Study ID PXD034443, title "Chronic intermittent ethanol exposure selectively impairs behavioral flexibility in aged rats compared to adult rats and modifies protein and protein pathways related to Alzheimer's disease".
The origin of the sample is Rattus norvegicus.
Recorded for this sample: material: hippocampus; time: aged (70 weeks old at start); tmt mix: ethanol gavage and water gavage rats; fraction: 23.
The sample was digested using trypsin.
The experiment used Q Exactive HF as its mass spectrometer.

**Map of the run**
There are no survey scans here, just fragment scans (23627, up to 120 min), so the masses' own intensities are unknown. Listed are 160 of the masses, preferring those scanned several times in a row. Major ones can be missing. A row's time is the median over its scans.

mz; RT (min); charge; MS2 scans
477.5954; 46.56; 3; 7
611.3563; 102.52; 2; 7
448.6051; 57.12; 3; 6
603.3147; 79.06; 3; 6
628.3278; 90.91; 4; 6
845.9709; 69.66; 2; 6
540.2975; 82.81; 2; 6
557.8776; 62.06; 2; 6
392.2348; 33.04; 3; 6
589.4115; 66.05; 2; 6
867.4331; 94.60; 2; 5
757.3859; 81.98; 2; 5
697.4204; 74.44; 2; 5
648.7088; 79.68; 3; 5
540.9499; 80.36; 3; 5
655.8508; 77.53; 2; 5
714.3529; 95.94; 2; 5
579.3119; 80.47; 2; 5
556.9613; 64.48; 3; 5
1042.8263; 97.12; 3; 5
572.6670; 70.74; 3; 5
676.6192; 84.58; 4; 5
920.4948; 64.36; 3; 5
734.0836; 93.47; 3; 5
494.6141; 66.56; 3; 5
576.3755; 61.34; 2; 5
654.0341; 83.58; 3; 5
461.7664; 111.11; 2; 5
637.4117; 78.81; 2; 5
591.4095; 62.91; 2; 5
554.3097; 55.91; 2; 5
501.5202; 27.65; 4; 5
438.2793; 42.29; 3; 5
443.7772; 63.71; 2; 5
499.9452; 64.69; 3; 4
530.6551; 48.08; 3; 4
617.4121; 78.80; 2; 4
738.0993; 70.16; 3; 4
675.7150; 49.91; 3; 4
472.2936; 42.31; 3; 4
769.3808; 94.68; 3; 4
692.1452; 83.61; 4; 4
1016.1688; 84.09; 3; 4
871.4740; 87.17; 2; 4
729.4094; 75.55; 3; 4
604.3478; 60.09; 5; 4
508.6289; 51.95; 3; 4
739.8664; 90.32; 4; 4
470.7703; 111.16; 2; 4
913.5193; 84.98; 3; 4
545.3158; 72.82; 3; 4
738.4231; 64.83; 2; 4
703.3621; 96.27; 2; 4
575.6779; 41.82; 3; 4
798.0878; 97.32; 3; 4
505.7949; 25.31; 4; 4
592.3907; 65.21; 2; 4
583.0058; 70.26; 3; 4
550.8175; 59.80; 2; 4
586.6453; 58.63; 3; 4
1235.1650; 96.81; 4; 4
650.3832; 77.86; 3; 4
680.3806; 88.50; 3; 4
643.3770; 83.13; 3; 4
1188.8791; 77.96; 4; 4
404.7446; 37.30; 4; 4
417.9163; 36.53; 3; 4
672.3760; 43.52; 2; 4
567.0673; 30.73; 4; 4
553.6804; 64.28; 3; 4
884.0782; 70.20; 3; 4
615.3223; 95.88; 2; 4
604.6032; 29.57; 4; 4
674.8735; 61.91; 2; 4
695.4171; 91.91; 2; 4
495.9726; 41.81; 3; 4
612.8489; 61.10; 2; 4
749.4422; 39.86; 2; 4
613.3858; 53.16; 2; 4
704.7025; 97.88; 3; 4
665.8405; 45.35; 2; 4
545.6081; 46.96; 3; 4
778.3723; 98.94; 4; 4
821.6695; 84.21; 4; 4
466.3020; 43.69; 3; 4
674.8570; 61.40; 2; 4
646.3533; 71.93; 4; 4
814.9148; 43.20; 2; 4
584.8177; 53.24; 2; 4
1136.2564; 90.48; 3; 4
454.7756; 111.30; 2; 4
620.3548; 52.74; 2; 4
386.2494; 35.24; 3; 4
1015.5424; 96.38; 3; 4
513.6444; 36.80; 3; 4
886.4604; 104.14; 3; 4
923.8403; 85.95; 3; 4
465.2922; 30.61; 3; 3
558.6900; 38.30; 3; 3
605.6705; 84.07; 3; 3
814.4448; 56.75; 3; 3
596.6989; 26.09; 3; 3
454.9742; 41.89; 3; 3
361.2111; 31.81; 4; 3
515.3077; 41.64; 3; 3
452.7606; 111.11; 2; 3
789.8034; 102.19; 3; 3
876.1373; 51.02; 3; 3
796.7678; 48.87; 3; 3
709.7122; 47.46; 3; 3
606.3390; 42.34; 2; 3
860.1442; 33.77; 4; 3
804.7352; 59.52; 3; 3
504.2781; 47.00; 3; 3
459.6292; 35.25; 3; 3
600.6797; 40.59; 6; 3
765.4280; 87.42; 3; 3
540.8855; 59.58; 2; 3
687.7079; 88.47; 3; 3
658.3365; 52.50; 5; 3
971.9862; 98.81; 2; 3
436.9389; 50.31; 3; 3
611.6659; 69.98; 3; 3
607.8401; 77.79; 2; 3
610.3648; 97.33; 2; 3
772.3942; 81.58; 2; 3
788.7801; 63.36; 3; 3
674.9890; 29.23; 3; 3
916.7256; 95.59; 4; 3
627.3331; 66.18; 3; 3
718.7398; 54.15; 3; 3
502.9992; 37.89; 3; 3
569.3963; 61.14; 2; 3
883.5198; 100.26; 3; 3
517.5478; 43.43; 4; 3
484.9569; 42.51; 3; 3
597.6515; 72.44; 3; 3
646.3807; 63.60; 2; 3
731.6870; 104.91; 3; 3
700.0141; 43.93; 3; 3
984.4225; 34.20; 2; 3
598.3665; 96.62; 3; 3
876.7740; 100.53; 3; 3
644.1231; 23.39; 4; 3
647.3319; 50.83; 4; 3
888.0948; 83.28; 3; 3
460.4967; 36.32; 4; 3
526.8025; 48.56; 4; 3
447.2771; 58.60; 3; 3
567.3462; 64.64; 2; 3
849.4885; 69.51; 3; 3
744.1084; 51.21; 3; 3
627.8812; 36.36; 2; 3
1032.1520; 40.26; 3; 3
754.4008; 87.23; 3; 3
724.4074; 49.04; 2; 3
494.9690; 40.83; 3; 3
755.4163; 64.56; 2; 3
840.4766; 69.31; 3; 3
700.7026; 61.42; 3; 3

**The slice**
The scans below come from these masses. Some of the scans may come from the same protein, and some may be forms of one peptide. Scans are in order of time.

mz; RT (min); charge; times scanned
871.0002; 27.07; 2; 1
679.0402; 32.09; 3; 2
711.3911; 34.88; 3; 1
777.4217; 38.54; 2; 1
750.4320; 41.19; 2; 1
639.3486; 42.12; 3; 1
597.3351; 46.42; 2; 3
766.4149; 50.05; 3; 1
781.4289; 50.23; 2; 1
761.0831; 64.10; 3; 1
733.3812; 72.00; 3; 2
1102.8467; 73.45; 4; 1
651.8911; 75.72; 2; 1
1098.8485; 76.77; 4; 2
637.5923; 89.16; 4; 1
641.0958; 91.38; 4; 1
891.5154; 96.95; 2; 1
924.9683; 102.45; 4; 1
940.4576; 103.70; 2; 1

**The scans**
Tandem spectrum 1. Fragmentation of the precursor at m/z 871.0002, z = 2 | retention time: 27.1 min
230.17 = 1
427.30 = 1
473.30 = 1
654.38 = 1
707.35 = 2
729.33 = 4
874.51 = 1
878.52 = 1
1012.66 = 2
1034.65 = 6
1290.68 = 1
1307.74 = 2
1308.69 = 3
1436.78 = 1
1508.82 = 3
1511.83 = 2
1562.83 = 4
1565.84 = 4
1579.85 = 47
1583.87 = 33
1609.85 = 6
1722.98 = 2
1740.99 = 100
Peak identities:
y3 +K[TMTpro]EK[TMTpro]: 1012.66
y6 +ASD[Cation:Na]: 1307.74
y6²⁺: 654.38
b4: 729.33
b6 +K[TMTpro]E: 1290.68
precursor: 1740.99
Rank 1: [TMTpro]-EASDK[TMTpro]EK[TMTpro], carrying a sodium ion in place of a proton (+21.982 Da) at an undetermined site
How sure: 0.40
Next best: none in contention
Protein: Phosphatidylinositol 5-phosphate 4-kinase type-2 beta (Pip4k2b, O88377) (or a close relative), if the peptide is right

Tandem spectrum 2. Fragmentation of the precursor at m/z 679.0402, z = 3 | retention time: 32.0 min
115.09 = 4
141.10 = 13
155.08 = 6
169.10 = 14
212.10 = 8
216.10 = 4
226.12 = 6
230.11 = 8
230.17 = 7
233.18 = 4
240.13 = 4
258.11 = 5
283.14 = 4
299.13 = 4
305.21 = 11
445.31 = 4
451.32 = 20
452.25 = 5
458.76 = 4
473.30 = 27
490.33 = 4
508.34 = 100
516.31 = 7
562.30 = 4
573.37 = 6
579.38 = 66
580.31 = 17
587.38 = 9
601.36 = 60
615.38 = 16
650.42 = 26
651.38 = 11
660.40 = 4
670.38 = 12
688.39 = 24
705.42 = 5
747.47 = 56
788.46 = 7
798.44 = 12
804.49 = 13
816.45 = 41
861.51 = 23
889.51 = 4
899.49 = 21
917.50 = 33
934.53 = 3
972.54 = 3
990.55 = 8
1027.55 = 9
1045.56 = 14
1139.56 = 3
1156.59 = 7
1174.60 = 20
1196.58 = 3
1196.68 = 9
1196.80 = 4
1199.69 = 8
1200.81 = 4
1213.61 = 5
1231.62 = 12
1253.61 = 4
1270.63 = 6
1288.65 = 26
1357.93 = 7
Peak identities:
y1 +K[TMTpro]: 451.32
y2 +G: 508.34
y3 +A: 579.38
y4 +A: 650.42
y5 +P: 747.47
y6 +G: 804.49
y7 +G: 861.51
y8 +E: 990.55
b2 +[TMTpro]-PA: 473.30
b3 +Q: 601.36
b4 +S: 688.39
b5 +Q: 816.45
b6 +T: 917.50
b7 +Q: 1045.56
b8 +E: 1174.60
b9 +G: 1231.62
b10 +G: 1288.65
y2-H2O: 490.33
y8-H2O: 972.54
b4-H2O: 670.38
b5-H2O: 798.44
b6-H2O: 899.49
b7-H2O: 1027.55
b8-H2O: 1156.59
b9-H2O: 1213.61
b10-H2O: 1270.63
a2: 445.31
a3: 573.37
a4: 660.40
a5: 788.46
a6: 889.51
internal-PA-CO: 141.10
internal-GP: 155.08
internal-PA: 169.10
internal-GGP: 212.10
internal-QS: 216.10
internal-GPA: 226.12
internal-QT: 230.11
internal-PAA: 240.13
internal-QE: 258.11
internal-GGPA: 283.14
intact tag: 305.21
Rank 1: [TMTpro]-PAQSQTQEGGPAAGK[TMTpro]
How sure: 0.99
Next best: none in contention
Protein: Microtubule-associated protein 6 (Map6, Q63560)

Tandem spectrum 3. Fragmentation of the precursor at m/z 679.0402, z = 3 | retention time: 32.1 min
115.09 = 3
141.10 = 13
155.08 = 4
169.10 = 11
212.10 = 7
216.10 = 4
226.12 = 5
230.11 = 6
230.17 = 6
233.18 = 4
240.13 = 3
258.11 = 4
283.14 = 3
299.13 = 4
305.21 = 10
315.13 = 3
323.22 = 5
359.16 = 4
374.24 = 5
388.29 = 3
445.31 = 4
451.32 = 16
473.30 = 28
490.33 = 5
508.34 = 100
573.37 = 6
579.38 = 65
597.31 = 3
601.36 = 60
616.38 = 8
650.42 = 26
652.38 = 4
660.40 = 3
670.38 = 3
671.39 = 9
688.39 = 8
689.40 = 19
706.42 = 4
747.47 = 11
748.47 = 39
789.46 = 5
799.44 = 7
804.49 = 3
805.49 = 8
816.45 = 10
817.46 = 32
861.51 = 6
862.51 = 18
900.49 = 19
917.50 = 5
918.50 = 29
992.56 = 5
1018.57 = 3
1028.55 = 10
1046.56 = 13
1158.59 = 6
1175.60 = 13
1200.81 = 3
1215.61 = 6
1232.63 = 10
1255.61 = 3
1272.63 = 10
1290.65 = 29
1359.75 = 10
Same precursor as scan 2 and at about the same time. Shared peaks include that scan's b6, y1, y2, y3, y4, y5, y6 and y7.
Peak identities:
y1 +K[TMTpro]: 451.32
y2 +G: 508.34
y3 +A: 579.38
y4 +A: 650.42
y5 +P: 747.47
y5²⁺: 374.24
y6 +G: 804.49
y7 +G: 861.51
b2 +[TMTpro]-PA: 473.30
b3 +Q: 601.36
b4 +S: 688.39
b5 +Q: 816.45
b6 +T: 917.50
y2-H2O: 490.33
b4-H2O: 670.38
a2: 445.31
a3: 573.37
a4: 660.40
internal-PA-CO: 141.10
internal-GP: 155.08
internal-PA: 169.10
internal-GGP: 212.10
internal-QS: 216.10
internal-GPA: 226.12
internal-QT: 230.11
internal-PAA: 240.13
internal-QE: 258.11
internal-GGPA: 283.14
internal-TQE: 359.16
intact tag: 305.21
Rank 1: [TMTpro]-PAQSQTQEGGPAAGK[TMTpro]
How sure: 0.99
Next best: none in contention
Protein: Microtubule-associated protein 6 (Map6, Q63560)

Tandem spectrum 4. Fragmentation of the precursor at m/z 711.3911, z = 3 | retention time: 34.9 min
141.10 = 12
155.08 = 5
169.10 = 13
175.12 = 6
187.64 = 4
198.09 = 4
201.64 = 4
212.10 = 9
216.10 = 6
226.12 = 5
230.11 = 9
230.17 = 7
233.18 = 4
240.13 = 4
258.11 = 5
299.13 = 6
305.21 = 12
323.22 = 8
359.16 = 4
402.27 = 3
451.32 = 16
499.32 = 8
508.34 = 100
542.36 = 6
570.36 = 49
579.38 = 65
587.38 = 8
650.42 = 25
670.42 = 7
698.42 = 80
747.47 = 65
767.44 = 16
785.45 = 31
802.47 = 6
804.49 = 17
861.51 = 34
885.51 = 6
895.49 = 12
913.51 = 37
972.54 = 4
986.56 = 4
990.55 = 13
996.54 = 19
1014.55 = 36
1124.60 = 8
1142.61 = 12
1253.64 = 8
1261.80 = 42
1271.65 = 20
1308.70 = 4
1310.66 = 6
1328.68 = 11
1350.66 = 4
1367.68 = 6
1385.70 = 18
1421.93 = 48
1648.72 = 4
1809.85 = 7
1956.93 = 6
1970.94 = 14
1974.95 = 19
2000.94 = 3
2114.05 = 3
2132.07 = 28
Compared with scan 2, this peptide measures about 97.05 Da heavier. The peaks in common include that scan's y1, y2, y3, y4, y5, y6, y7 and y8. Shifted by that mass: scan 2's b2 to 570.36 (b3 here), b3 to 698.42 (b4 here), b4 to 785.45 (b5 here), b5 to 913.51 (b6 here), b6 to 1014.55 (b7 here).
Peak identities:
y1 +K[TMTpro]: 451.32
y2 +G: 508.34
y3 +A: 579.38
y4 +A: 650.42
y5 +P: 747.47
y6 +G: 804.49
y7 +G: 861.51
y8 +E: 990.55
b1 +[TMTpro]-P: 402.27
b2 +P: 499.32
b3 +A: 570.36
b4 +Q: 698.42
b5 +S: 785.45
b6 +Q: 913.51
b7 +T: 1014.55
b8 +Q: 1142.61
b9 +E: 1271.65
b10 +G: 1328.68
b11 +G: 1385.70
y8-H2O: 972.54
b5-H2O: 767.44
b6-H2O: 895.49
b7-H2O: 996.54
b8-H2O: 1124.60
b9-H2O: 1253.64
b10-H2O: 1310.66
b11-H2O: 1367.68
a3: 542.36
a4: 670.42
a6: 885.51
a7: 986.56
internal-PA-CO: 141.10
internal-GP: 155.08
internal-PA: 169.10
internal-QS-H2O: 198.09
internal-GGP: 212.10
internal-QS: 216.10
internal-GPA: 226.12
internal-QT: 230.11
internal-PAA: 240.13
internal-QE: 258.11
internal-TQE: 359.16
intact tag: 305.21
Rank 1: [TMTpro]-PPAQSQTQEGGPAAGK[TMTpro]
How sure: 0.99
Next best: none in contention
Protein: Microtubule-associated protein 6 (Map6, Q63560)

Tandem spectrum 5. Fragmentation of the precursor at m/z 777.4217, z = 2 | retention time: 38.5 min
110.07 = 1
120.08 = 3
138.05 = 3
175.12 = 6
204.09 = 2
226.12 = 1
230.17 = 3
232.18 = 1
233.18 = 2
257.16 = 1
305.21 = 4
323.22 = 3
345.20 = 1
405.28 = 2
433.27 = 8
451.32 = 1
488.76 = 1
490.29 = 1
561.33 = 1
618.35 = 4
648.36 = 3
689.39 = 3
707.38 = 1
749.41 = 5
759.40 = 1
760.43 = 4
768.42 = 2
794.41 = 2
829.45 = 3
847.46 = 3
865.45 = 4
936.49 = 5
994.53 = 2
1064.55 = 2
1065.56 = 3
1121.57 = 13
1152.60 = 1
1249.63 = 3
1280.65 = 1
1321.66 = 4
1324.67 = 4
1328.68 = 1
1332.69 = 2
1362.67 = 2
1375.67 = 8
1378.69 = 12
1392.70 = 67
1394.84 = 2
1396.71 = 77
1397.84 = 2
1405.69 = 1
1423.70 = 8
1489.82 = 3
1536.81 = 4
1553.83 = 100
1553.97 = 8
Peak identities:
y1 +R: 175.12
y6: 707.38
y7 +S: 794.41
y8 +A: 865.45
y9 +A: 936.49
y10 +Q: 1064.55
y11 +G: 1121.57
b1 +[TMTpro]-Q: 433.27
b2 +G: 490.29
b3 +Q: 618.35
b4 +A: 689.39
b5 +A: 760.43
b6 +S: 847.46
b7 +F: 994.53
b8 +A: 1065.56
b9 +S: 1152.60
b10 +Q: 1280.65
y2-NH3: 257.16
b6-H2O: 829.45
a1: 405.28
precursor-H2O²⁺: 768.42
precursor: 1553.83
Imm-F: 120.08
intact tag: 305.21
Rank 1: [TMTpro]-QGQAASFASQVR
How sure: 0.99
Next best: none in contention
Protein: Cullin-9 (Cul9, A0A0G2K652)

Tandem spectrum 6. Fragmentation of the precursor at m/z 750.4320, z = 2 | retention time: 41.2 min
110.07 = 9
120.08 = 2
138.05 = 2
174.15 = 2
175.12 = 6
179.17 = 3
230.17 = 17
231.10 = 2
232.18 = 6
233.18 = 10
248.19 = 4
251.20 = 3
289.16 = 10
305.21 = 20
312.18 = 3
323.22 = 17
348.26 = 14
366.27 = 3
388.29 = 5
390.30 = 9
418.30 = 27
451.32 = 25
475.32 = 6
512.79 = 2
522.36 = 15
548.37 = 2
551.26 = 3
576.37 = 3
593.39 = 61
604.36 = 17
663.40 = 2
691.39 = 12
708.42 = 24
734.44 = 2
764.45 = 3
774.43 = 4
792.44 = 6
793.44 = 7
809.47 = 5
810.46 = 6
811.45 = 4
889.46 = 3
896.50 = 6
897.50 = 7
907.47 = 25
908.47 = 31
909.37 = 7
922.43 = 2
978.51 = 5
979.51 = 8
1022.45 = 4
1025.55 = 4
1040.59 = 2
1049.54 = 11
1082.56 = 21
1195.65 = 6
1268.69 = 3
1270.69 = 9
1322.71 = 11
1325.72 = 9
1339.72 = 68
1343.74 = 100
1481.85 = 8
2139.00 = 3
Peak identities:
y1 +K[TMTpro]: 451.32
y2 +A: 522.36
y3 +A: 593.39
y4 +N[Deamidated]: 708.42
y5 +T: 809.47
y6 +S: 896.50
y7 +E: 1025.55
y8 +G: 1082.56
b1 +[TMTpro]-L: 418.30
b2 +G: 475.32
b3 +E: 604.36
b4 +S: 691.39
b5 +T: 792.44
b6 +N[Deamidated]: 907.47
b7 +A: 978.51
b8 +A: 1049.54
b5-H2O: 774.43
b6-H2O: 889.46
a1: 390.30
a3: 576.37
a4: 663.40
a5: 764.45
intact tag: 305.21
y6 isotope: 897.50
Rank 1: [TMTpro]-LGESTN[Deamidated]AAK[TMTpro]
How sure: 0.99
Next best: none in contention
Protein: Sideroflexin-1 (Sfxn1, Q63965)

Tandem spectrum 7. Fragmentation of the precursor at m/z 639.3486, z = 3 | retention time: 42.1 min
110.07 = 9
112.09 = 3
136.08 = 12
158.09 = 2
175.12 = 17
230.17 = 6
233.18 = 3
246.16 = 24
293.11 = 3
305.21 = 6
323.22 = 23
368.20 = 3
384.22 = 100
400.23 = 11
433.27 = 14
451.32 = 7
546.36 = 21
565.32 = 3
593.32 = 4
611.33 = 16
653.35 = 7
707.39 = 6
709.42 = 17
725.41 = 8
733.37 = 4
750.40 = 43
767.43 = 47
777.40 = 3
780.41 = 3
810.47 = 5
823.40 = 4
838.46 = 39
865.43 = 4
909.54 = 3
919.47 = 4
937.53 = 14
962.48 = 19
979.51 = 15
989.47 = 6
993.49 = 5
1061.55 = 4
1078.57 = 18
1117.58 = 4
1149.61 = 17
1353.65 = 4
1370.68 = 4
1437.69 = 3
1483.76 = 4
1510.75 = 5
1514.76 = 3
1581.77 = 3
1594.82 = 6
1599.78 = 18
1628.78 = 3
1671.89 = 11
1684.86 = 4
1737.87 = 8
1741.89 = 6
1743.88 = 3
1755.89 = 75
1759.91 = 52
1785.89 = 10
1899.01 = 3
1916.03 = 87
Peak identities:
y1 +R: 175.12
y3 +PQ: 400.23
y6 +PNR: 767.43
y6²⁺: 384.22
y8 +PD: 979.51
y9 +V: 1078.57
y11 +YE: 1370.68
y12 +L: 1483.76
b1 +[TMTpro]-Q: 433.27
b2 +L: 546.36
b3 +Y: 709.42
b4 +E: 838.46
b5 +V: 937.53
b7 +PD: 1149.61
y1-NH3: 158.09
y5-NH3: 653.35
y6-NH3: 750.40
y7-NH3: 865.43
y8-NH3: 962.48
y9-NH3: 1061.55
y11-NH3: 1353.65
y12-H2O²⁺: 733.37
a4: 810.47
a5: 909.54
precursor: 1916.03
internal-YE: 293.11
internal-PNR: 368.20
internal-PNRPQ: 593.32
Imm-R-NH3: 112.09
Imm-Y: 136.08
intact tag: 305.21
Rank 1: [TMTpro]-QLYEVPDPNRPQR
How sure: 0.99
Next best: none in contention
Protein: IQ motif and Sec7 domain ArfGEF 2 (Iqsec2, A0A8I6GKX8)

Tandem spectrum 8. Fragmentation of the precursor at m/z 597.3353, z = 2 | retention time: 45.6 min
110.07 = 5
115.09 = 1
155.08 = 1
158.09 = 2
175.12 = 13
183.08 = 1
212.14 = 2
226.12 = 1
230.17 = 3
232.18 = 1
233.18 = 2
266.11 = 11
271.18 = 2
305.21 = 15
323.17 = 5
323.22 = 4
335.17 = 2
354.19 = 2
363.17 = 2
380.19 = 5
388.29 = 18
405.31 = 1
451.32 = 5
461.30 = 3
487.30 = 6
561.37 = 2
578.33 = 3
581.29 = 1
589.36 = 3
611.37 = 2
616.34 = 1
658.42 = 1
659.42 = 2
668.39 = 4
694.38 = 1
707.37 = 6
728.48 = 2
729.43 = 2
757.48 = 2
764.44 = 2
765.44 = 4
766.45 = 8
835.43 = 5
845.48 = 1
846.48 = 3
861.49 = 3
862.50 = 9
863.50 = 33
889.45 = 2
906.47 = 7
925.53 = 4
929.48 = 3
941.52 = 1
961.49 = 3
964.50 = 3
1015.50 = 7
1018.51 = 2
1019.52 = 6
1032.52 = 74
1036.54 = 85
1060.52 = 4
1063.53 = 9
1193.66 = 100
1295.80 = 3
Peak identities:
y1 +R: 175.12
y4 +QAL: 487.30
y5 +E: 616.34
y6 +L: 729.43
b2 +[TMTpro]-C[Carbamidomethyl]L: 578.33
b3 +E: 707.37
b4 +Q: 835.43
b5 +A: 906.47
y1-NH3: 158.09
y2-NH3: 271.18
precursor: 1193.66
intact tag: 305.21
Rank 1: [TMTpro]-C[Carbamidomethyl]LEQALR
How sure: 0.90
Next best: none in contention
Protein: Ectonucleoside triphosphate diphosphohydrolase 2 (Entpd2, O35795)

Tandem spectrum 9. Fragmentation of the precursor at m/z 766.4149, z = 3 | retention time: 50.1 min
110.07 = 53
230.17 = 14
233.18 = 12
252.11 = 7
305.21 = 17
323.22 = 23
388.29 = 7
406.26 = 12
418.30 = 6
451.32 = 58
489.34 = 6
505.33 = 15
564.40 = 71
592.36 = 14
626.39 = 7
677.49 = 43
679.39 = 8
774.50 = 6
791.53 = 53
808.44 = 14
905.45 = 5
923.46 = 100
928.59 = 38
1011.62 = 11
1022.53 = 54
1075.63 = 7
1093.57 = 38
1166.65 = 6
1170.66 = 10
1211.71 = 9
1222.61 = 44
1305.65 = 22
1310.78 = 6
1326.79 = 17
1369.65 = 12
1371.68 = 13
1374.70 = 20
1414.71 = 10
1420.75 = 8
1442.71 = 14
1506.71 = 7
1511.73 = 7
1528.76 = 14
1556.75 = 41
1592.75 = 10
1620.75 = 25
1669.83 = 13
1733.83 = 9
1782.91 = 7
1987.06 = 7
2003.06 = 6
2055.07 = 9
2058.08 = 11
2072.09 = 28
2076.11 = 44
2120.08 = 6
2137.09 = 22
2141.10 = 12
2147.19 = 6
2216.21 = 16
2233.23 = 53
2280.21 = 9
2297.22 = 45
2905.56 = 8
Peak identities:
y1 +K[TMTpro]: 451.32
y2 +L: 564.40
y3 +I: 677.49
y4 +N: 791.53
y5 +H: 928.59
y6 +M[Oxidation]: 1075.63
b1 +[TMTpro]-T: 406.26
b2 +V: 505.33
b3 +S: 592.36
b4 +S: 679.39
b5 +E: 808.44
b6 +D: 923.46
b7 +V: 1022.53
b8 +A: 1093.57
b9 +E: 1222.61
b10 +M[Oxidation]: 1369.65
b11 +H: 1506.71
b12 +N: 1620.75
b13 +I: 1733.83
y4-NH3: 774.50
y6-CH4SO: 1011.62
y8-CH4SO: 1211.71
y9-CH4SO: 1310.78
b6-H2O: 905.45
b10-CH4SO: 1305.65
b11-CH4SO: 1442.71
b12-CH4SO: 1556.75
b13-CH4SO: 1669.83
b14-CH4SO: 1782.91
a12: 1592.75
precursor: 2297.22
internal-HN: 252.11
Imm-H: 110.07
intact tag: 305.21
Rank 1: [TMTpro]-TVSSEDVAEM[Oxidation]HNILK[TMTpro]
How sure: 0.99
Next best: none in contention
Protein: Phosphatidylinositol 5-phosphate 4-kinase type-2 beta (Pip4k2b, O88377)

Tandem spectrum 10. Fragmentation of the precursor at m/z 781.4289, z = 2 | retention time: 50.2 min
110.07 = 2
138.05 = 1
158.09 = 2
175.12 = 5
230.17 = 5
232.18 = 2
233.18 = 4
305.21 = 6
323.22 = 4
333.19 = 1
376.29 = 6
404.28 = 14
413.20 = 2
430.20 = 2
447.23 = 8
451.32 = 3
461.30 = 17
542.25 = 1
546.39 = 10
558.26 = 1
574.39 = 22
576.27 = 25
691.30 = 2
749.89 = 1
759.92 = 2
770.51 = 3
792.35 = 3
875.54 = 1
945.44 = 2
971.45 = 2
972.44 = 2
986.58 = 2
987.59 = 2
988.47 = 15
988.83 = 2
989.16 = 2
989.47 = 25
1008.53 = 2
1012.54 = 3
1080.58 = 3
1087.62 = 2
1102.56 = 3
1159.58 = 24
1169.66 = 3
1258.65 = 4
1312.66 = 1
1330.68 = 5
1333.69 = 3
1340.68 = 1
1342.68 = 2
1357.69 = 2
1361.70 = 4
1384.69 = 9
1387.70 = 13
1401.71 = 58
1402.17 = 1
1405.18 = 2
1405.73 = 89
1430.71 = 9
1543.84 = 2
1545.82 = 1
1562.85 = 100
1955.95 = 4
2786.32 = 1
Peak identities:
y1 +R: 175.12
y3 +GT: 333.19
y4 +N: 447.23
y5 +E: 576.27
y6 +D: 691.30
y7 +T: 792.35
y9 +PV: 988.47
b1 +[TMTpro]-V: 404.28
b2 +G: 461.30
b3 +I: 574.39
b5 +PV: 770.51
b7 +TD: 986.58
y1-NH3: 158.09
y4-NH3: 430.20
y5-H2O: 558.26
y9-NH3: 971.45
a1: 376.29
a3: 546.39
internal-PVTD: 413.20
internal-PVTDE: 542.25
intact tag: 305.21
y9-NH3 isotope: 972.44
Rank 1: [TMTpro]-VGIPVTDENGTR
How sure: 0.99
Next best: none in contention
Protein: Sideroflexin-1 (Sfxn1, Q63965)

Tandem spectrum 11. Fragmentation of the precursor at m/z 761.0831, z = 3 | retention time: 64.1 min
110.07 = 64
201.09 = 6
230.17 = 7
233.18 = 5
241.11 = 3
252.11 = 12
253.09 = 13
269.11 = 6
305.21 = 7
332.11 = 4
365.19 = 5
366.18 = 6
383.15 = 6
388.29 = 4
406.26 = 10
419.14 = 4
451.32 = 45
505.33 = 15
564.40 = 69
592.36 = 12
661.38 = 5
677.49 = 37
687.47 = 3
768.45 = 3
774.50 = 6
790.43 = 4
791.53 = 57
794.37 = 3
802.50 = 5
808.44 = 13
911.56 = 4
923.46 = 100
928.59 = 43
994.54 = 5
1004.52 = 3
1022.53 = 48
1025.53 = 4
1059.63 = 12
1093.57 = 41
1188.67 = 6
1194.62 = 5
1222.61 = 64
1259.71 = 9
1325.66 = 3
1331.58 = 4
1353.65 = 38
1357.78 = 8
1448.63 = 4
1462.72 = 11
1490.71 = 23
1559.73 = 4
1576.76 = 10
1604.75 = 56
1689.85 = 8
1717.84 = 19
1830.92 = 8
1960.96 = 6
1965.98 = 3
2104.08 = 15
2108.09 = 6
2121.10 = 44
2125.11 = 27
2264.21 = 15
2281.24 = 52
Compared with scan 9, the neutral mass is about 16.00 Da lighter. The peaks in common include scan 9's b7, b8, b9, y1, y2, y3, y4 and y5. Shifted by that mass: scan 9's b10 to 1353.65, b11 to 1490.71, b12 to 1604.75, b13 to 1717.84, y6 to 1059.63.
Peak identities:
y1 +K[TMTpro]: 451.32
y2 +L: 564.40
y3 +I: 677.49
y4 +N: 791.53
y5 +H: 928.59
y6 +M: 1059.63
y7 +E: 1188.67
y8 +A: 1259.71
b1 +[TMTpro]-T: 406.26
b2 +V: 505.33
b3 +S: 592.36
b5 +SE: 808.44
b6 +D: 923.46
b7 +V: 1022.53
b8 +A: 1093.57
b9 +E: 1222.61
b10 +M: 1353.65
b11 +H: 1490.71
b12 +N: 1604.75
b13 +I: 1717.84
b14 +L: 1830.92
y4-NH3: 774.50
y5-NH3: 911.56
b4-H2O: 661.38
b5-H2O: 790.43
b7-H2O: 1004.52
b12-NH3²⁺: 794.37
a7: 994.54
a9: 1194.62
a10: 1325.66
a11: 1462.72
a12: 1576.76
a13: 1689.85
precursor: 2281.24
internal-AE: 201.09
internal-MH-CO: 241.11
internal-HN: 252.11
internal-MH: 269.11
internal-SED: 332.11
internal-HNI: 365.19
internal-MHN: 383.15
internal-SSED: 419.14
Imm-H: 110.07
intact tag: 305.21
Rank 1: [TMTpro]-TVSSEDVAEMHNILK[TMTpro]
How sure: 0.99
Next best: none in contention
Protein: Phosphatidylinositol 5-phosphate 4-kinase type-2 beta (Pip4k2b, O88377)

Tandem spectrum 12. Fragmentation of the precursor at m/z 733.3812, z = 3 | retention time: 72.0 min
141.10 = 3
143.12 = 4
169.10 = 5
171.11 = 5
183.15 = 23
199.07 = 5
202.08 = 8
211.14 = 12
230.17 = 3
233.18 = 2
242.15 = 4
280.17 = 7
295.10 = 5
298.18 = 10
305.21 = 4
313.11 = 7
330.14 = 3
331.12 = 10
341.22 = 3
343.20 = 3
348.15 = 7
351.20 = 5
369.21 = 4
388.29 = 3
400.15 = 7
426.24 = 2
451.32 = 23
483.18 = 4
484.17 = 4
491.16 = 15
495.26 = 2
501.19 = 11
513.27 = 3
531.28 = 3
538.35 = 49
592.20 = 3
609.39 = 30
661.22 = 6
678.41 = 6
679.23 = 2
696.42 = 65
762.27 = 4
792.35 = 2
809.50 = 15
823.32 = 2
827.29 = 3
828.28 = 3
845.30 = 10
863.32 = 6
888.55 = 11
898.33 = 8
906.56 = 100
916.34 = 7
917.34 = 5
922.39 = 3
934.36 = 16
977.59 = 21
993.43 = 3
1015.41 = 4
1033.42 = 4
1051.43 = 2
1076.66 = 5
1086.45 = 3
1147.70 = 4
Peak identities:
y1 +K[TMTpro]: 451.32
y2 +S: 538.35
y3 +A: 609.39
y4 +S: 696.42
y5 +L: 809.50
y6 +P: 906.56
y7 +A: 977.59
y8 +V: 1076.66
y9 +A: 1147.70
b3 +[Acetyl]-SSN: 331.12
b4 +C[Carbamidomethyl]: 491.16
b5 +T: 592.20
b6 +S: 679.23
b10: 1051.43
y4-H2O: 678.41
y6-H2O: 888.55
b2-H2O: 199.07
b3-H2O: 313.11
b6-H2O: 661.22
b7-H2O: 762.27
b8-H2O: 863.32
b9-H2O: 934.36
b10-H2O: 1033.42
internal-AP-CO: 141.10
internal-AV-CO: 143.12
internal-AP: 169.10
internal-AV: 171.11
internal-PL-CO: 183.15
internal-SN: 202.08
internal-PL: 211.14
internal-AVA: 242.15
internal-PLS-H2O: 280.17
internal-PLS: 298.18
internal-AVAV: 341.22
internal-TAVA: 343.20
internal-APLS: 369.21
intact tag: 305.21
Rank 1: [Acetyl]-SSNC[Carbamidomethyl]TSTTAVAVAPLSASK[TMTpro]
How sure: 0.99
Next best: none in contention
Protein: Phosphatidylinositol 5-phosphate 4-kinase type-2 beta (Pip4k2b, O88377)

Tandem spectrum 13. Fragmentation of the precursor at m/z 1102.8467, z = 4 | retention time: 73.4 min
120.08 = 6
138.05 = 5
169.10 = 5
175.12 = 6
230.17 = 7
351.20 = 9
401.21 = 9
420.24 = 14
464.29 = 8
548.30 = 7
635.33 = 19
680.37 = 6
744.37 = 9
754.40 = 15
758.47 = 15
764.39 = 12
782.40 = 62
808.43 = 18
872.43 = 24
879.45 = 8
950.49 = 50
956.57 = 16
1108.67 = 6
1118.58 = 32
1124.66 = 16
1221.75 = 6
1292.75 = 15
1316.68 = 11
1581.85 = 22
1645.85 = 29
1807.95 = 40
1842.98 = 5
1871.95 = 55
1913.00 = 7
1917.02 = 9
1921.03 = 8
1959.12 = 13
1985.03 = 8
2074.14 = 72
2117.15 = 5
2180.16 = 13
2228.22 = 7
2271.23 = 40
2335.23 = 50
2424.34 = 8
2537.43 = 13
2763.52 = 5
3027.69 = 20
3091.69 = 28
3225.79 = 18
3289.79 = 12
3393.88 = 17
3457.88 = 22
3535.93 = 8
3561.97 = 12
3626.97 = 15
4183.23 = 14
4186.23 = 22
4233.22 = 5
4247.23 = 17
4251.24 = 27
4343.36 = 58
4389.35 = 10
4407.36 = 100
Peak identities:
y1 +R: 175.12
y3 +PE: 401.21
y6 +PM[Oxidation]V: 744.37
y8 +GA: 872.43
y12: 1645.85
y14 +PE: 1871.95
y15 +I: 1985.03
y19: 2335.23
y29: 3626.97
b1 +[TMTpro]-D: 420.24
b2 +Q: 548.30
b3 +S: 635.33
b4 +F: 782.40
b5 +P: 879.45
b6 +A: 950.49
b8 +PA: 1118.58
b10 +PT: 1316.68
b13 +PLK[TMTpro]: 1959.12
b14 +D: 2074.14
b16 +PG: 2228.22
b18 +PV: 2424.34
b19 +I: 2537.43
b21 +PE: 2763.52
y6-CH4SO: 680.37
y8-CH4SO: 808.43
y12-CH4SO: 1581.85
y14-CH4SO: 1807.95
y15-CH4SO: 1921.03
y17-CH4SO: 2117.15
y19-CH4SO: 2271.23
b4-H2O: 764.39
a4: 754.40
internal-PA: 169.10
internal-PGPV: 351.20
internal-PGPVI: 464.29
internal-PLK[TMTpro]D: 758.47
internal-PTPLK[TMTpro]D: 956.57
Imm-F: 120.08
Rank 1: [TMTpro]-DQSFPAPAPTPLK[TMTpro]DPGPVIPEPEK[TMTpro]DGAPM[Oxidation]VPER
How sure: 0.99
Next best: none in contention
Protein: Microtubule-associated protein 6 (Map6, Q63560)

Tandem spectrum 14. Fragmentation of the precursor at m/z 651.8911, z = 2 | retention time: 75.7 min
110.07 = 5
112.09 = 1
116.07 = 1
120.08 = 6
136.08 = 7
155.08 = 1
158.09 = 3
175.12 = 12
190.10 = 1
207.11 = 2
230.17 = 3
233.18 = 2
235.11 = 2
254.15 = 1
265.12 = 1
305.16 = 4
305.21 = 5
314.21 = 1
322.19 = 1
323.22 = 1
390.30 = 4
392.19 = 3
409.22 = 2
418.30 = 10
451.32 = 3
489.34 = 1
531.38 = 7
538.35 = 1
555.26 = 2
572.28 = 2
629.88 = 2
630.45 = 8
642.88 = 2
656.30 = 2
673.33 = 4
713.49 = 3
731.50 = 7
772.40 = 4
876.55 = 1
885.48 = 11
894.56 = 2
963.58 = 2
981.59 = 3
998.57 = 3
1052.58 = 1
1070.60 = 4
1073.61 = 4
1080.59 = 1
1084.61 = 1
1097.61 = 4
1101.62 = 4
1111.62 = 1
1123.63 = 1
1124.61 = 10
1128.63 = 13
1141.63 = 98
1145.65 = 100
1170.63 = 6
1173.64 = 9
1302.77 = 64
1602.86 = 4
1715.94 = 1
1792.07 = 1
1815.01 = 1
Peak identities:
y1 +R: 175.12
y2 +F: 322.19
y3 +S: 409.22
y4 +Y: 572.28
y5 +T: 673.33
y6 +V: 772.40
y7 +L: 885.48
b1 +[TMTpro]-I: 418.30
b2 +L: 531.38
b3 +V: 630.45
b4 +T: 731.50
b5 +Y: 894.56
b6 +S: 981.59
y1-NH3: 158.09
y2-NH3: 305.16
y3-NH3: 392.19
y4-NH3: 555.26
y5-NH3: 656.30
b4-H2O: 713.49
b5-H2O: 876.55
b6-H2O: 963.58
a1: 390.30
precursor-H2O²⁺: 642.88
precursor: 1302.77
internal-LVT: 314.21
Imm-R-NH3: 112.09
Imm-F: 120.08
Imm-Y: 136.08
intact tag: 305.21
Rank 1: [TMTpro]-ILVTYSFR
How sure: 0.99
Next best: none in contention
Protein: IQ motif and Sec7 domain ArfGEF 2 (Iqsec2, A0A8I6GKX8)

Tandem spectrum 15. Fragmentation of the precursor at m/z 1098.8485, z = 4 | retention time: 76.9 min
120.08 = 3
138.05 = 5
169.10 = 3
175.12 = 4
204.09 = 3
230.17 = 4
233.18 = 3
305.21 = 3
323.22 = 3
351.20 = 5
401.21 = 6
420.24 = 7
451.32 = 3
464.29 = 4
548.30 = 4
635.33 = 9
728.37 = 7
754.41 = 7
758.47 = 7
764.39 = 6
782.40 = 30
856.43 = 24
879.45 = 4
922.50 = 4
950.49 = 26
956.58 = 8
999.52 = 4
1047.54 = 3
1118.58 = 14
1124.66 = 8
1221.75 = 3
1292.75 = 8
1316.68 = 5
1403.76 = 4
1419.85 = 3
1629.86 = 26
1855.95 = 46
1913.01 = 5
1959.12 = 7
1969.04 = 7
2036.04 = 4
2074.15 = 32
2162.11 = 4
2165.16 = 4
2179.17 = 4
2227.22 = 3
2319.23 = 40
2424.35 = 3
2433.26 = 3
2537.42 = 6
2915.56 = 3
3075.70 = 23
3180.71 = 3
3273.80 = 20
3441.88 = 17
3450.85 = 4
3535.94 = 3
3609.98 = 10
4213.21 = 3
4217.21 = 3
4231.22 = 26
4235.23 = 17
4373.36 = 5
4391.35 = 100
Relative to scan 13, the neutral mass is about 15.99 Da lighter. The peaks in common include scan 13's b8, b10, b13, b14, b18, b19, y1 and y3. Moved by the same mass: that scan's y6 to 728.37, y8 to 856.43, y12 to 1629.86, y14 to 1855.95, y15 to 1969.04.
Peak identities:
y1 +R: 175.12
y3 +PE: 401.21
y6 +PMV: 728.37
y8 +GA: 856.43
y10 +K[TMTpro]D: 1403.76
y12 +PE: 1629.86
y14 +PE: 1855.95
y15 +I: 1969.04
y17 +PV: 2165.16
y19 +PG: 2319.23
b1 +[TMTpro]-D: 420.24
b2 +Q: 548.30
b3 +S: 635.33
b4 +F: 782.40
b5 +P: 879.45
b6 +A: 950.49
b7 +P: 1047.54
b8 +A: 1118.58
b10 +PT: 1316.68
b13 +PLK[TMTpro]: 1959.12
b14 +D: 2074.15
b18: 2424.35
b19 +I: 2537.42
b4-H2O: 764.39
a4: 754.41
a6: 922.50
internal-PA: 169.10
internal-PGPV: 351.20
internal-PGPVI: 464.29
internal-PLK[TMTpro]D: 758.47
internal-PTPLK[TMTpro]D: 956.58
Imm-F: 120.08
intact tag: 305.21
Rank 1: [TMTpro]-DQSFPAPAPTPLK[TMTpro]DPGPVIPEPEK[TMTpro]DGAPMVPER
How sure: 0.99
Next best: none in contention
Protein: Microtubule-associated protein 6 (Map6, Q63560)

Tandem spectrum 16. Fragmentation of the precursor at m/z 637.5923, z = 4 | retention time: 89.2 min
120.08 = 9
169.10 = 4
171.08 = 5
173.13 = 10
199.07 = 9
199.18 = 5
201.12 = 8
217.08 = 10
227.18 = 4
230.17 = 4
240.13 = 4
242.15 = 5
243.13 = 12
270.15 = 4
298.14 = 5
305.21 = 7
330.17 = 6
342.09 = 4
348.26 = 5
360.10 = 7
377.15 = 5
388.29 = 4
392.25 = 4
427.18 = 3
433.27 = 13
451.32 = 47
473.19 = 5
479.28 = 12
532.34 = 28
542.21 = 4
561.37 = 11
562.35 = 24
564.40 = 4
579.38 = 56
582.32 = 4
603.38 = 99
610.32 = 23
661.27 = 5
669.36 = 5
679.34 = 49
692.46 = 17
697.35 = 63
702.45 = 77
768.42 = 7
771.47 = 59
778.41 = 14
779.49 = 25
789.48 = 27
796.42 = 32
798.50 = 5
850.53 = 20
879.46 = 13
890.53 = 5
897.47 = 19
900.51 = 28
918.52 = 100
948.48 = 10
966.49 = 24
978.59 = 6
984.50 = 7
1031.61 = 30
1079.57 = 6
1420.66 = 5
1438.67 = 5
Peak identities:
y1 +K[TMTpro]: 451.32
y2 +Q: 579.38
y3 +I: 692.46
y4 +S: 779.49
y5 +A: 850.53
y6 +Q: 978.59
b1 +[TMTpro]-S: 392.25
b2 +S: 479.28
b3 +M: 610.32
b4 +S: 697.35
b5 +V: 796.42
b6 +T: 897.47
b7 +S: 984.50
y2-H2O: 561.37
y2-NH3: 562.35
b4-H2O: 679.34
b5-H2O: 778.41
b6-H2O: 879.46
b7-H2O: 966.49
b8-H2O: 1079.57
b11-H2O: 1438.67
a3: 582.32
a4: 669.36
a5: 768.42
internal-VT-CO: 173.13
internal-VT: 201.12
internal-LQ: 242.15
internal-LE: 243.13
internal-SLE: 330.17
internal-EDD-H2O: 342.09
internal-EDD: 360.10
internal-LEDD: 473.19
intact tag: 305.21
Rank 1: [TMTpro]-SSMSVTSLEDDLQASIQK[TMTpro]
How sure: 0.99
Next best: none in contention
Protein: Sideroflexin-1 (Sfxn1, Q63965)

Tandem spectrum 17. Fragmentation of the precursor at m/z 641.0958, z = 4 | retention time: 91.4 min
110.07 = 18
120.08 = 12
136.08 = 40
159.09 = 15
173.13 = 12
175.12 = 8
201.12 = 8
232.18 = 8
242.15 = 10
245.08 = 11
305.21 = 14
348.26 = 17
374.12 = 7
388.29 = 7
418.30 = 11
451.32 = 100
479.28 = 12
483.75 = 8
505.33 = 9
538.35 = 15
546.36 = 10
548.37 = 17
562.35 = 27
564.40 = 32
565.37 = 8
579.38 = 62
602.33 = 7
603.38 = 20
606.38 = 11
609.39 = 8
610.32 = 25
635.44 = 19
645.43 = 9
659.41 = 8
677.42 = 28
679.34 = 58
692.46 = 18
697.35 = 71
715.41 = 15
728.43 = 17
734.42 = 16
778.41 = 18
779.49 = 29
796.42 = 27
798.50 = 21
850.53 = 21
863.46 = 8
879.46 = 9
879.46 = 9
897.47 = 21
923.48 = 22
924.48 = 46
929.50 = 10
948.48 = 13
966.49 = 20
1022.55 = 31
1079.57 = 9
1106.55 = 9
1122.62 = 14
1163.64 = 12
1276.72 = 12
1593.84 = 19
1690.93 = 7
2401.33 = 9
Peak identities:
y1 +K[TMTpro]: 451.32
y2 +Q: 579.38
y3 +I: 692.46
y4 +S: 779.49
y5 +A: 850.53
b2 +[TMTpro]-SS: 479.28
b3 +M: 610.32
b4 +S: 697.35
b5 +V: 796.42
b6 +T: 897.47
y2-NH3: 562.35
b4-H2O: 679.34
b5-H2O: 778.41
b6-H2O: 879.46
b7-H2O: 966.49
b8-H2O: 1079.57
internal-VT-CO: 173.13
internal-VT: 201.12
internal-LQ: 242.15
internal-ED: 245.08
internal-EDE: 374.12
intact tag: 305.21
Rank 1: [TMTpro]-SSMSVTSLEDELQASIQK[TMTpro]
How sure: 0.99
Next best: none in contention
Protein: a variant or close relative of Sideroflexin-1 (Sfxn1, Q63965)

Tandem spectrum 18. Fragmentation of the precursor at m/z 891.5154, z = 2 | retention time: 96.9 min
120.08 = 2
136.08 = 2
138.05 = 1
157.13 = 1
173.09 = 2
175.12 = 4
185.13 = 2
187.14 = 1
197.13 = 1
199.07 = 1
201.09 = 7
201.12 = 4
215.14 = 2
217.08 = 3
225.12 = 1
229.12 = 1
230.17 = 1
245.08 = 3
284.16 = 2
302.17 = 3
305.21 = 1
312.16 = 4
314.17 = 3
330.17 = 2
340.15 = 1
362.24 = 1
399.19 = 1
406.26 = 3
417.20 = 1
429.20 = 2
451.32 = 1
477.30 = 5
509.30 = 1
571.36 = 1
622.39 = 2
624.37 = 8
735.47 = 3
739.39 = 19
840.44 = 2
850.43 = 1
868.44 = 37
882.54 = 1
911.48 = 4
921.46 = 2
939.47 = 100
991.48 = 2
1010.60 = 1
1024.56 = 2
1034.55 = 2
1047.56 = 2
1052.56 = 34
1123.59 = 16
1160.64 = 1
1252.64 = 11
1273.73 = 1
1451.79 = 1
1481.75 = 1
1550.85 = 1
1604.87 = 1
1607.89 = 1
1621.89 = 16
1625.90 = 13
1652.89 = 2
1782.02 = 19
Peak identities:
y1 +R: 175.12
y8: 1047.56
y9 +L: 1160.64
y10 +L: 1273.73
b1 +[TMTpro]-G: 362.24
b2 +F: 509.30
b3 +L: 622.39
b4 +L: 735.47
b5 +F: 882.54
b6 +Q: 1010.60
precursor: 1782.02
Imm-F: 120.08
intact tag: 305.21
Rank 1: [TMTpro]-GFLLFQLQQLDR
How sure: 0.90
Next best: none in contention
Protein: Cullin-9 (Cul9, A0A0G2K652)

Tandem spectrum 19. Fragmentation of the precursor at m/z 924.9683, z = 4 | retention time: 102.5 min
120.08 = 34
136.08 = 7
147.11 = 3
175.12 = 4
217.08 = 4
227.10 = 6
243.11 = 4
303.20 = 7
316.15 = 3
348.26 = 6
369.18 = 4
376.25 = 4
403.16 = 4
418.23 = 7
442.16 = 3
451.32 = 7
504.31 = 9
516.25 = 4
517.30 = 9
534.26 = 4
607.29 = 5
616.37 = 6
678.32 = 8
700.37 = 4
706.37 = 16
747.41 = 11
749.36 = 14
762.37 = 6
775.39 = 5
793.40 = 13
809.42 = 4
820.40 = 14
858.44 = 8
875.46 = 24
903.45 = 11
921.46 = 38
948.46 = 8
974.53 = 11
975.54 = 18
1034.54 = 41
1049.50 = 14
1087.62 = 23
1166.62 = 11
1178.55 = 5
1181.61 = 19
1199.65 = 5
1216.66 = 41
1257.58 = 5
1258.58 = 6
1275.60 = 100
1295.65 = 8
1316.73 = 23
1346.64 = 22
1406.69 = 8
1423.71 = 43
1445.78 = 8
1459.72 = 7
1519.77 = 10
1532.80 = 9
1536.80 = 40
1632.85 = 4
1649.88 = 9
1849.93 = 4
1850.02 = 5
Peak identities:
y1 +R: 175.12
y5: 607.29
y6 +A: 678.32
y7 +A: 749.36
y8 +A: 820.40
y9 +Q: 948.46
y10 +T: 1049.50
y11 +E: 1178.55
y12 +P: 1275.60
y13 +A: 1346.64
y14 +L: 1459.72
b1 +[TMTpro]-A: 376.25
b2 +Q: 504.31
b4 +SD: 706.37
b5 +S: 793.40
b6 +Q: 921.46
b7 +L: 1034.54
b8 +F: 1181.61
b9 +N: 1295.65
b10 +Q: 1423.71
b11 +L: 1536.80
b12 +L: 1649.88
y10-H2O²⁺: 516.25
y12-H2O: 1257.58
y12-NH3: 1258.58
b5-H2O: 775.39
b6-H2O: 903.45
b10-NH3: 1406.69
b11-NH3: 1519.77
b12-NH3: 1632.85
a1: 348.26
internal-PE: 227.10
internal-NQ: 243.11
Imm-F: 120.08
Rank 1: [TMTpro]-AQSDSQLFNQLLVTEGMALAPETQAAATEMAR
How sure: 0.99
Next best: none in contention
Protein: Cullin-9 (Cul9, A0A0G2K652)

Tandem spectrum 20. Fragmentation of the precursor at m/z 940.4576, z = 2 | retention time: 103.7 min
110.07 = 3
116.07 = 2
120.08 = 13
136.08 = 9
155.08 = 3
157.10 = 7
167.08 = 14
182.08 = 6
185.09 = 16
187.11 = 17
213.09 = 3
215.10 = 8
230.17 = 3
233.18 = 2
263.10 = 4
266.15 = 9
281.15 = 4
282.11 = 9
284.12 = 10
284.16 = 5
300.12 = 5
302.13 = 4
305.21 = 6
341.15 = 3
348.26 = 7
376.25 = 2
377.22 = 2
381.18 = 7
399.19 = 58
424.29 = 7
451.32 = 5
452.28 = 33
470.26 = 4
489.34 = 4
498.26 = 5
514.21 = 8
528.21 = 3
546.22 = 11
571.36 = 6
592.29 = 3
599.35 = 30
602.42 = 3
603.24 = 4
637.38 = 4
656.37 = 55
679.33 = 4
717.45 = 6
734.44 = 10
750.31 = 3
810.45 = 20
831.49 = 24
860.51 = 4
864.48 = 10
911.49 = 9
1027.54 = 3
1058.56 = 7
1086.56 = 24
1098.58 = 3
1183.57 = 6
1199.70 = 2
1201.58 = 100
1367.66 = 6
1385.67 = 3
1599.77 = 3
Peak identities:
y1 +Y: 182.08
y2 +V: 281.15
y6: 679.33
b1 +[TMTpro]-F: 452.28
b2 +F: 599.35
b3 +G: 656.37
b5 +PG: 810.45
b7 +EF: 1086.56
b8 +D: 1201.58
b10 +PS: 1385.67
b12 +VD: 1599.77
b8-H2O: 1183.57
b10-H2O: 1367.66
a1: 424.29
a2: 571.36
a7: 1058.56
internal-GP: 155.08
internal-PS-CO: 157.10
internal-PS-H2O: 167.08
internal-PS: 185.09
internal-SV: 187.11
internal-DP: 213.09
internal-VD: 215.10
internal-PSV-H2O: 266.15
internal-DPS-H2O: 282.11
internal-PGE: 284.12
internal-PSV: 284.16
internal-DPS: 300.12
internal-SVD: 302.13
internal-GPGE: 341.15
internal-DPSV: 399.19
internal-PSVDV: 498.26
internal-PGEFD: 546.22
Imm-F: 120.08
Imm-Y: 136.08
intact tag: 305.21
Rank 1: [TMTpro]-FFGPGEFDPSVDVY
How sure: 0.99
Next best: none in contention
Protein: Phosphatidylinositol 5-phosphate 4-kinase type-2 beta (Pip4k2b, O88377)

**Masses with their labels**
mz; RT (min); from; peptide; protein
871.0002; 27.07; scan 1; [TMTpro]-EASDK[TMTpro]EK[TMTpro] with a sodium ion in place of a proton (+21.982 Da); the site is not settled (only a guess); Pip4k2b (or a close relative), if the peptide is right
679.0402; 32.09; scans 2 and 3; [TMTpro]-PAQSQTQEGGPAAGK[TMTpro]; Map6
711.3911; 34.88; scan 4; [TMTpro]-PPAQSQTQEGGPAAGK[TMTpro]; Map6
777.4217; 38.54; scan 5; [TMTpro]-QGQAASFASQVR; Cul9
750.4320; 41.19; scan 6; [TMTpro]-LGESTN[Deamidated]AAK[TMTpro]; Sfxn1
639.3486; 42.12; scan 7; [TMTpro]-QLYEVPDPNRPQR; Iqsec2
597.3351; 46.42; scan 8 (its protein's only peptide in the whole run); [TMTpro]-C[Carbamidomethyl]LEQALR; Entpd2 (rests on one peptide)
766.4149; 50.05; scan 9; [TMTpro]-TVSSEDVAEM[Oxidation]HNILK[TMTpro]; Pip4k2b
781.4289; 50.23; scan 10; [TMTpro]-VGIPVTDENGTR; Sfxn1
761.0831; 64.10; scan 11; [TMTpro]-TVSSEDVAEMHNILK[TMTpro]; Pip4k2b
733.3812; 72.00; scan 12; [Acetyl]-SSNC[Carbamidomethyl]TSTTAVAVAPLSASK[TMTpro]; Pip4k2b
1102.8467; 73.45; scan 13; [TMTpro]-DQSFPAPAPTPLK[TMTpro]DPGPVIPEPEK[TMTpro]DGAPM[Oxidation]VPER; Map6
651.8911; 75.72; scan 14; [TMTpro]-ILVTYSFR; Iqsec2
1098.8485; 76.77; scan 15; [TMTpro]-DQSFPAPAPTPLK[TMTpro]DPGPVIPEPEK[TMTpro]DGAPMVPER; Map6
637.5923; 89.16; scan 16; [TMTpro]-SSMSVTSLEDDLQASIQK[TMTpro]; Sfxn1
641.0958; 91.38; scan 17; [TMTpro]-SSMSVTSLEDELQASIQK[TMTpro]; a variant or close relative of Sfxn1
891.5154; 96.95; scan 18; [TMTpro]-GFLLFQLQQLDR; Cul9
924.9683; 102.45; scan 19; [TMTpro]-AQSDSQLFNQLLVTEGMALAPETQAAATEMAR; Cul9
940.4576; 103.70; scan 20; [TMTpro]-FFGPGEFDPSVDVY; Pip4k2b

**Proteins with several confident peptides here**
- Scans 2, 3, 4, 13 and 15: 3 peptides of Microtubule-associated protein 6 (Map6, Q63560). These scans cover residues 257-272 and 756-788 of its 952 residues.
- Scans 5, 18 and 19: 3 peptides of Cullin-9 (Cul9, A0A0G2K652). These scans cover residues 627-658, 1404-1415 and 1638-1649 of its 2541 residues.
- Scans 6, 10, 16 and 17: 4 peptides of Sideroflexin-1 (Sfxn1, Q63965) or of its close relatives.
- Scans 7 and 14: 2 peptides of IQ motif and Sec7 domain ArfGEF 2 (Iqsec2, A0A8I6GKX8). These scans cover residues 977-989 and 1015-1022 of its 1488 residues.
- Scans 9, 11, 12 and 20: 3 peptides of Phosphatidylinositol 5-phosphate 4-kinase type-2 beta (Pip4k2b, O88377). These scans cover residues 2-20, 151-165 and 336-349 of its 416 residues. Scan 1 may belong here too.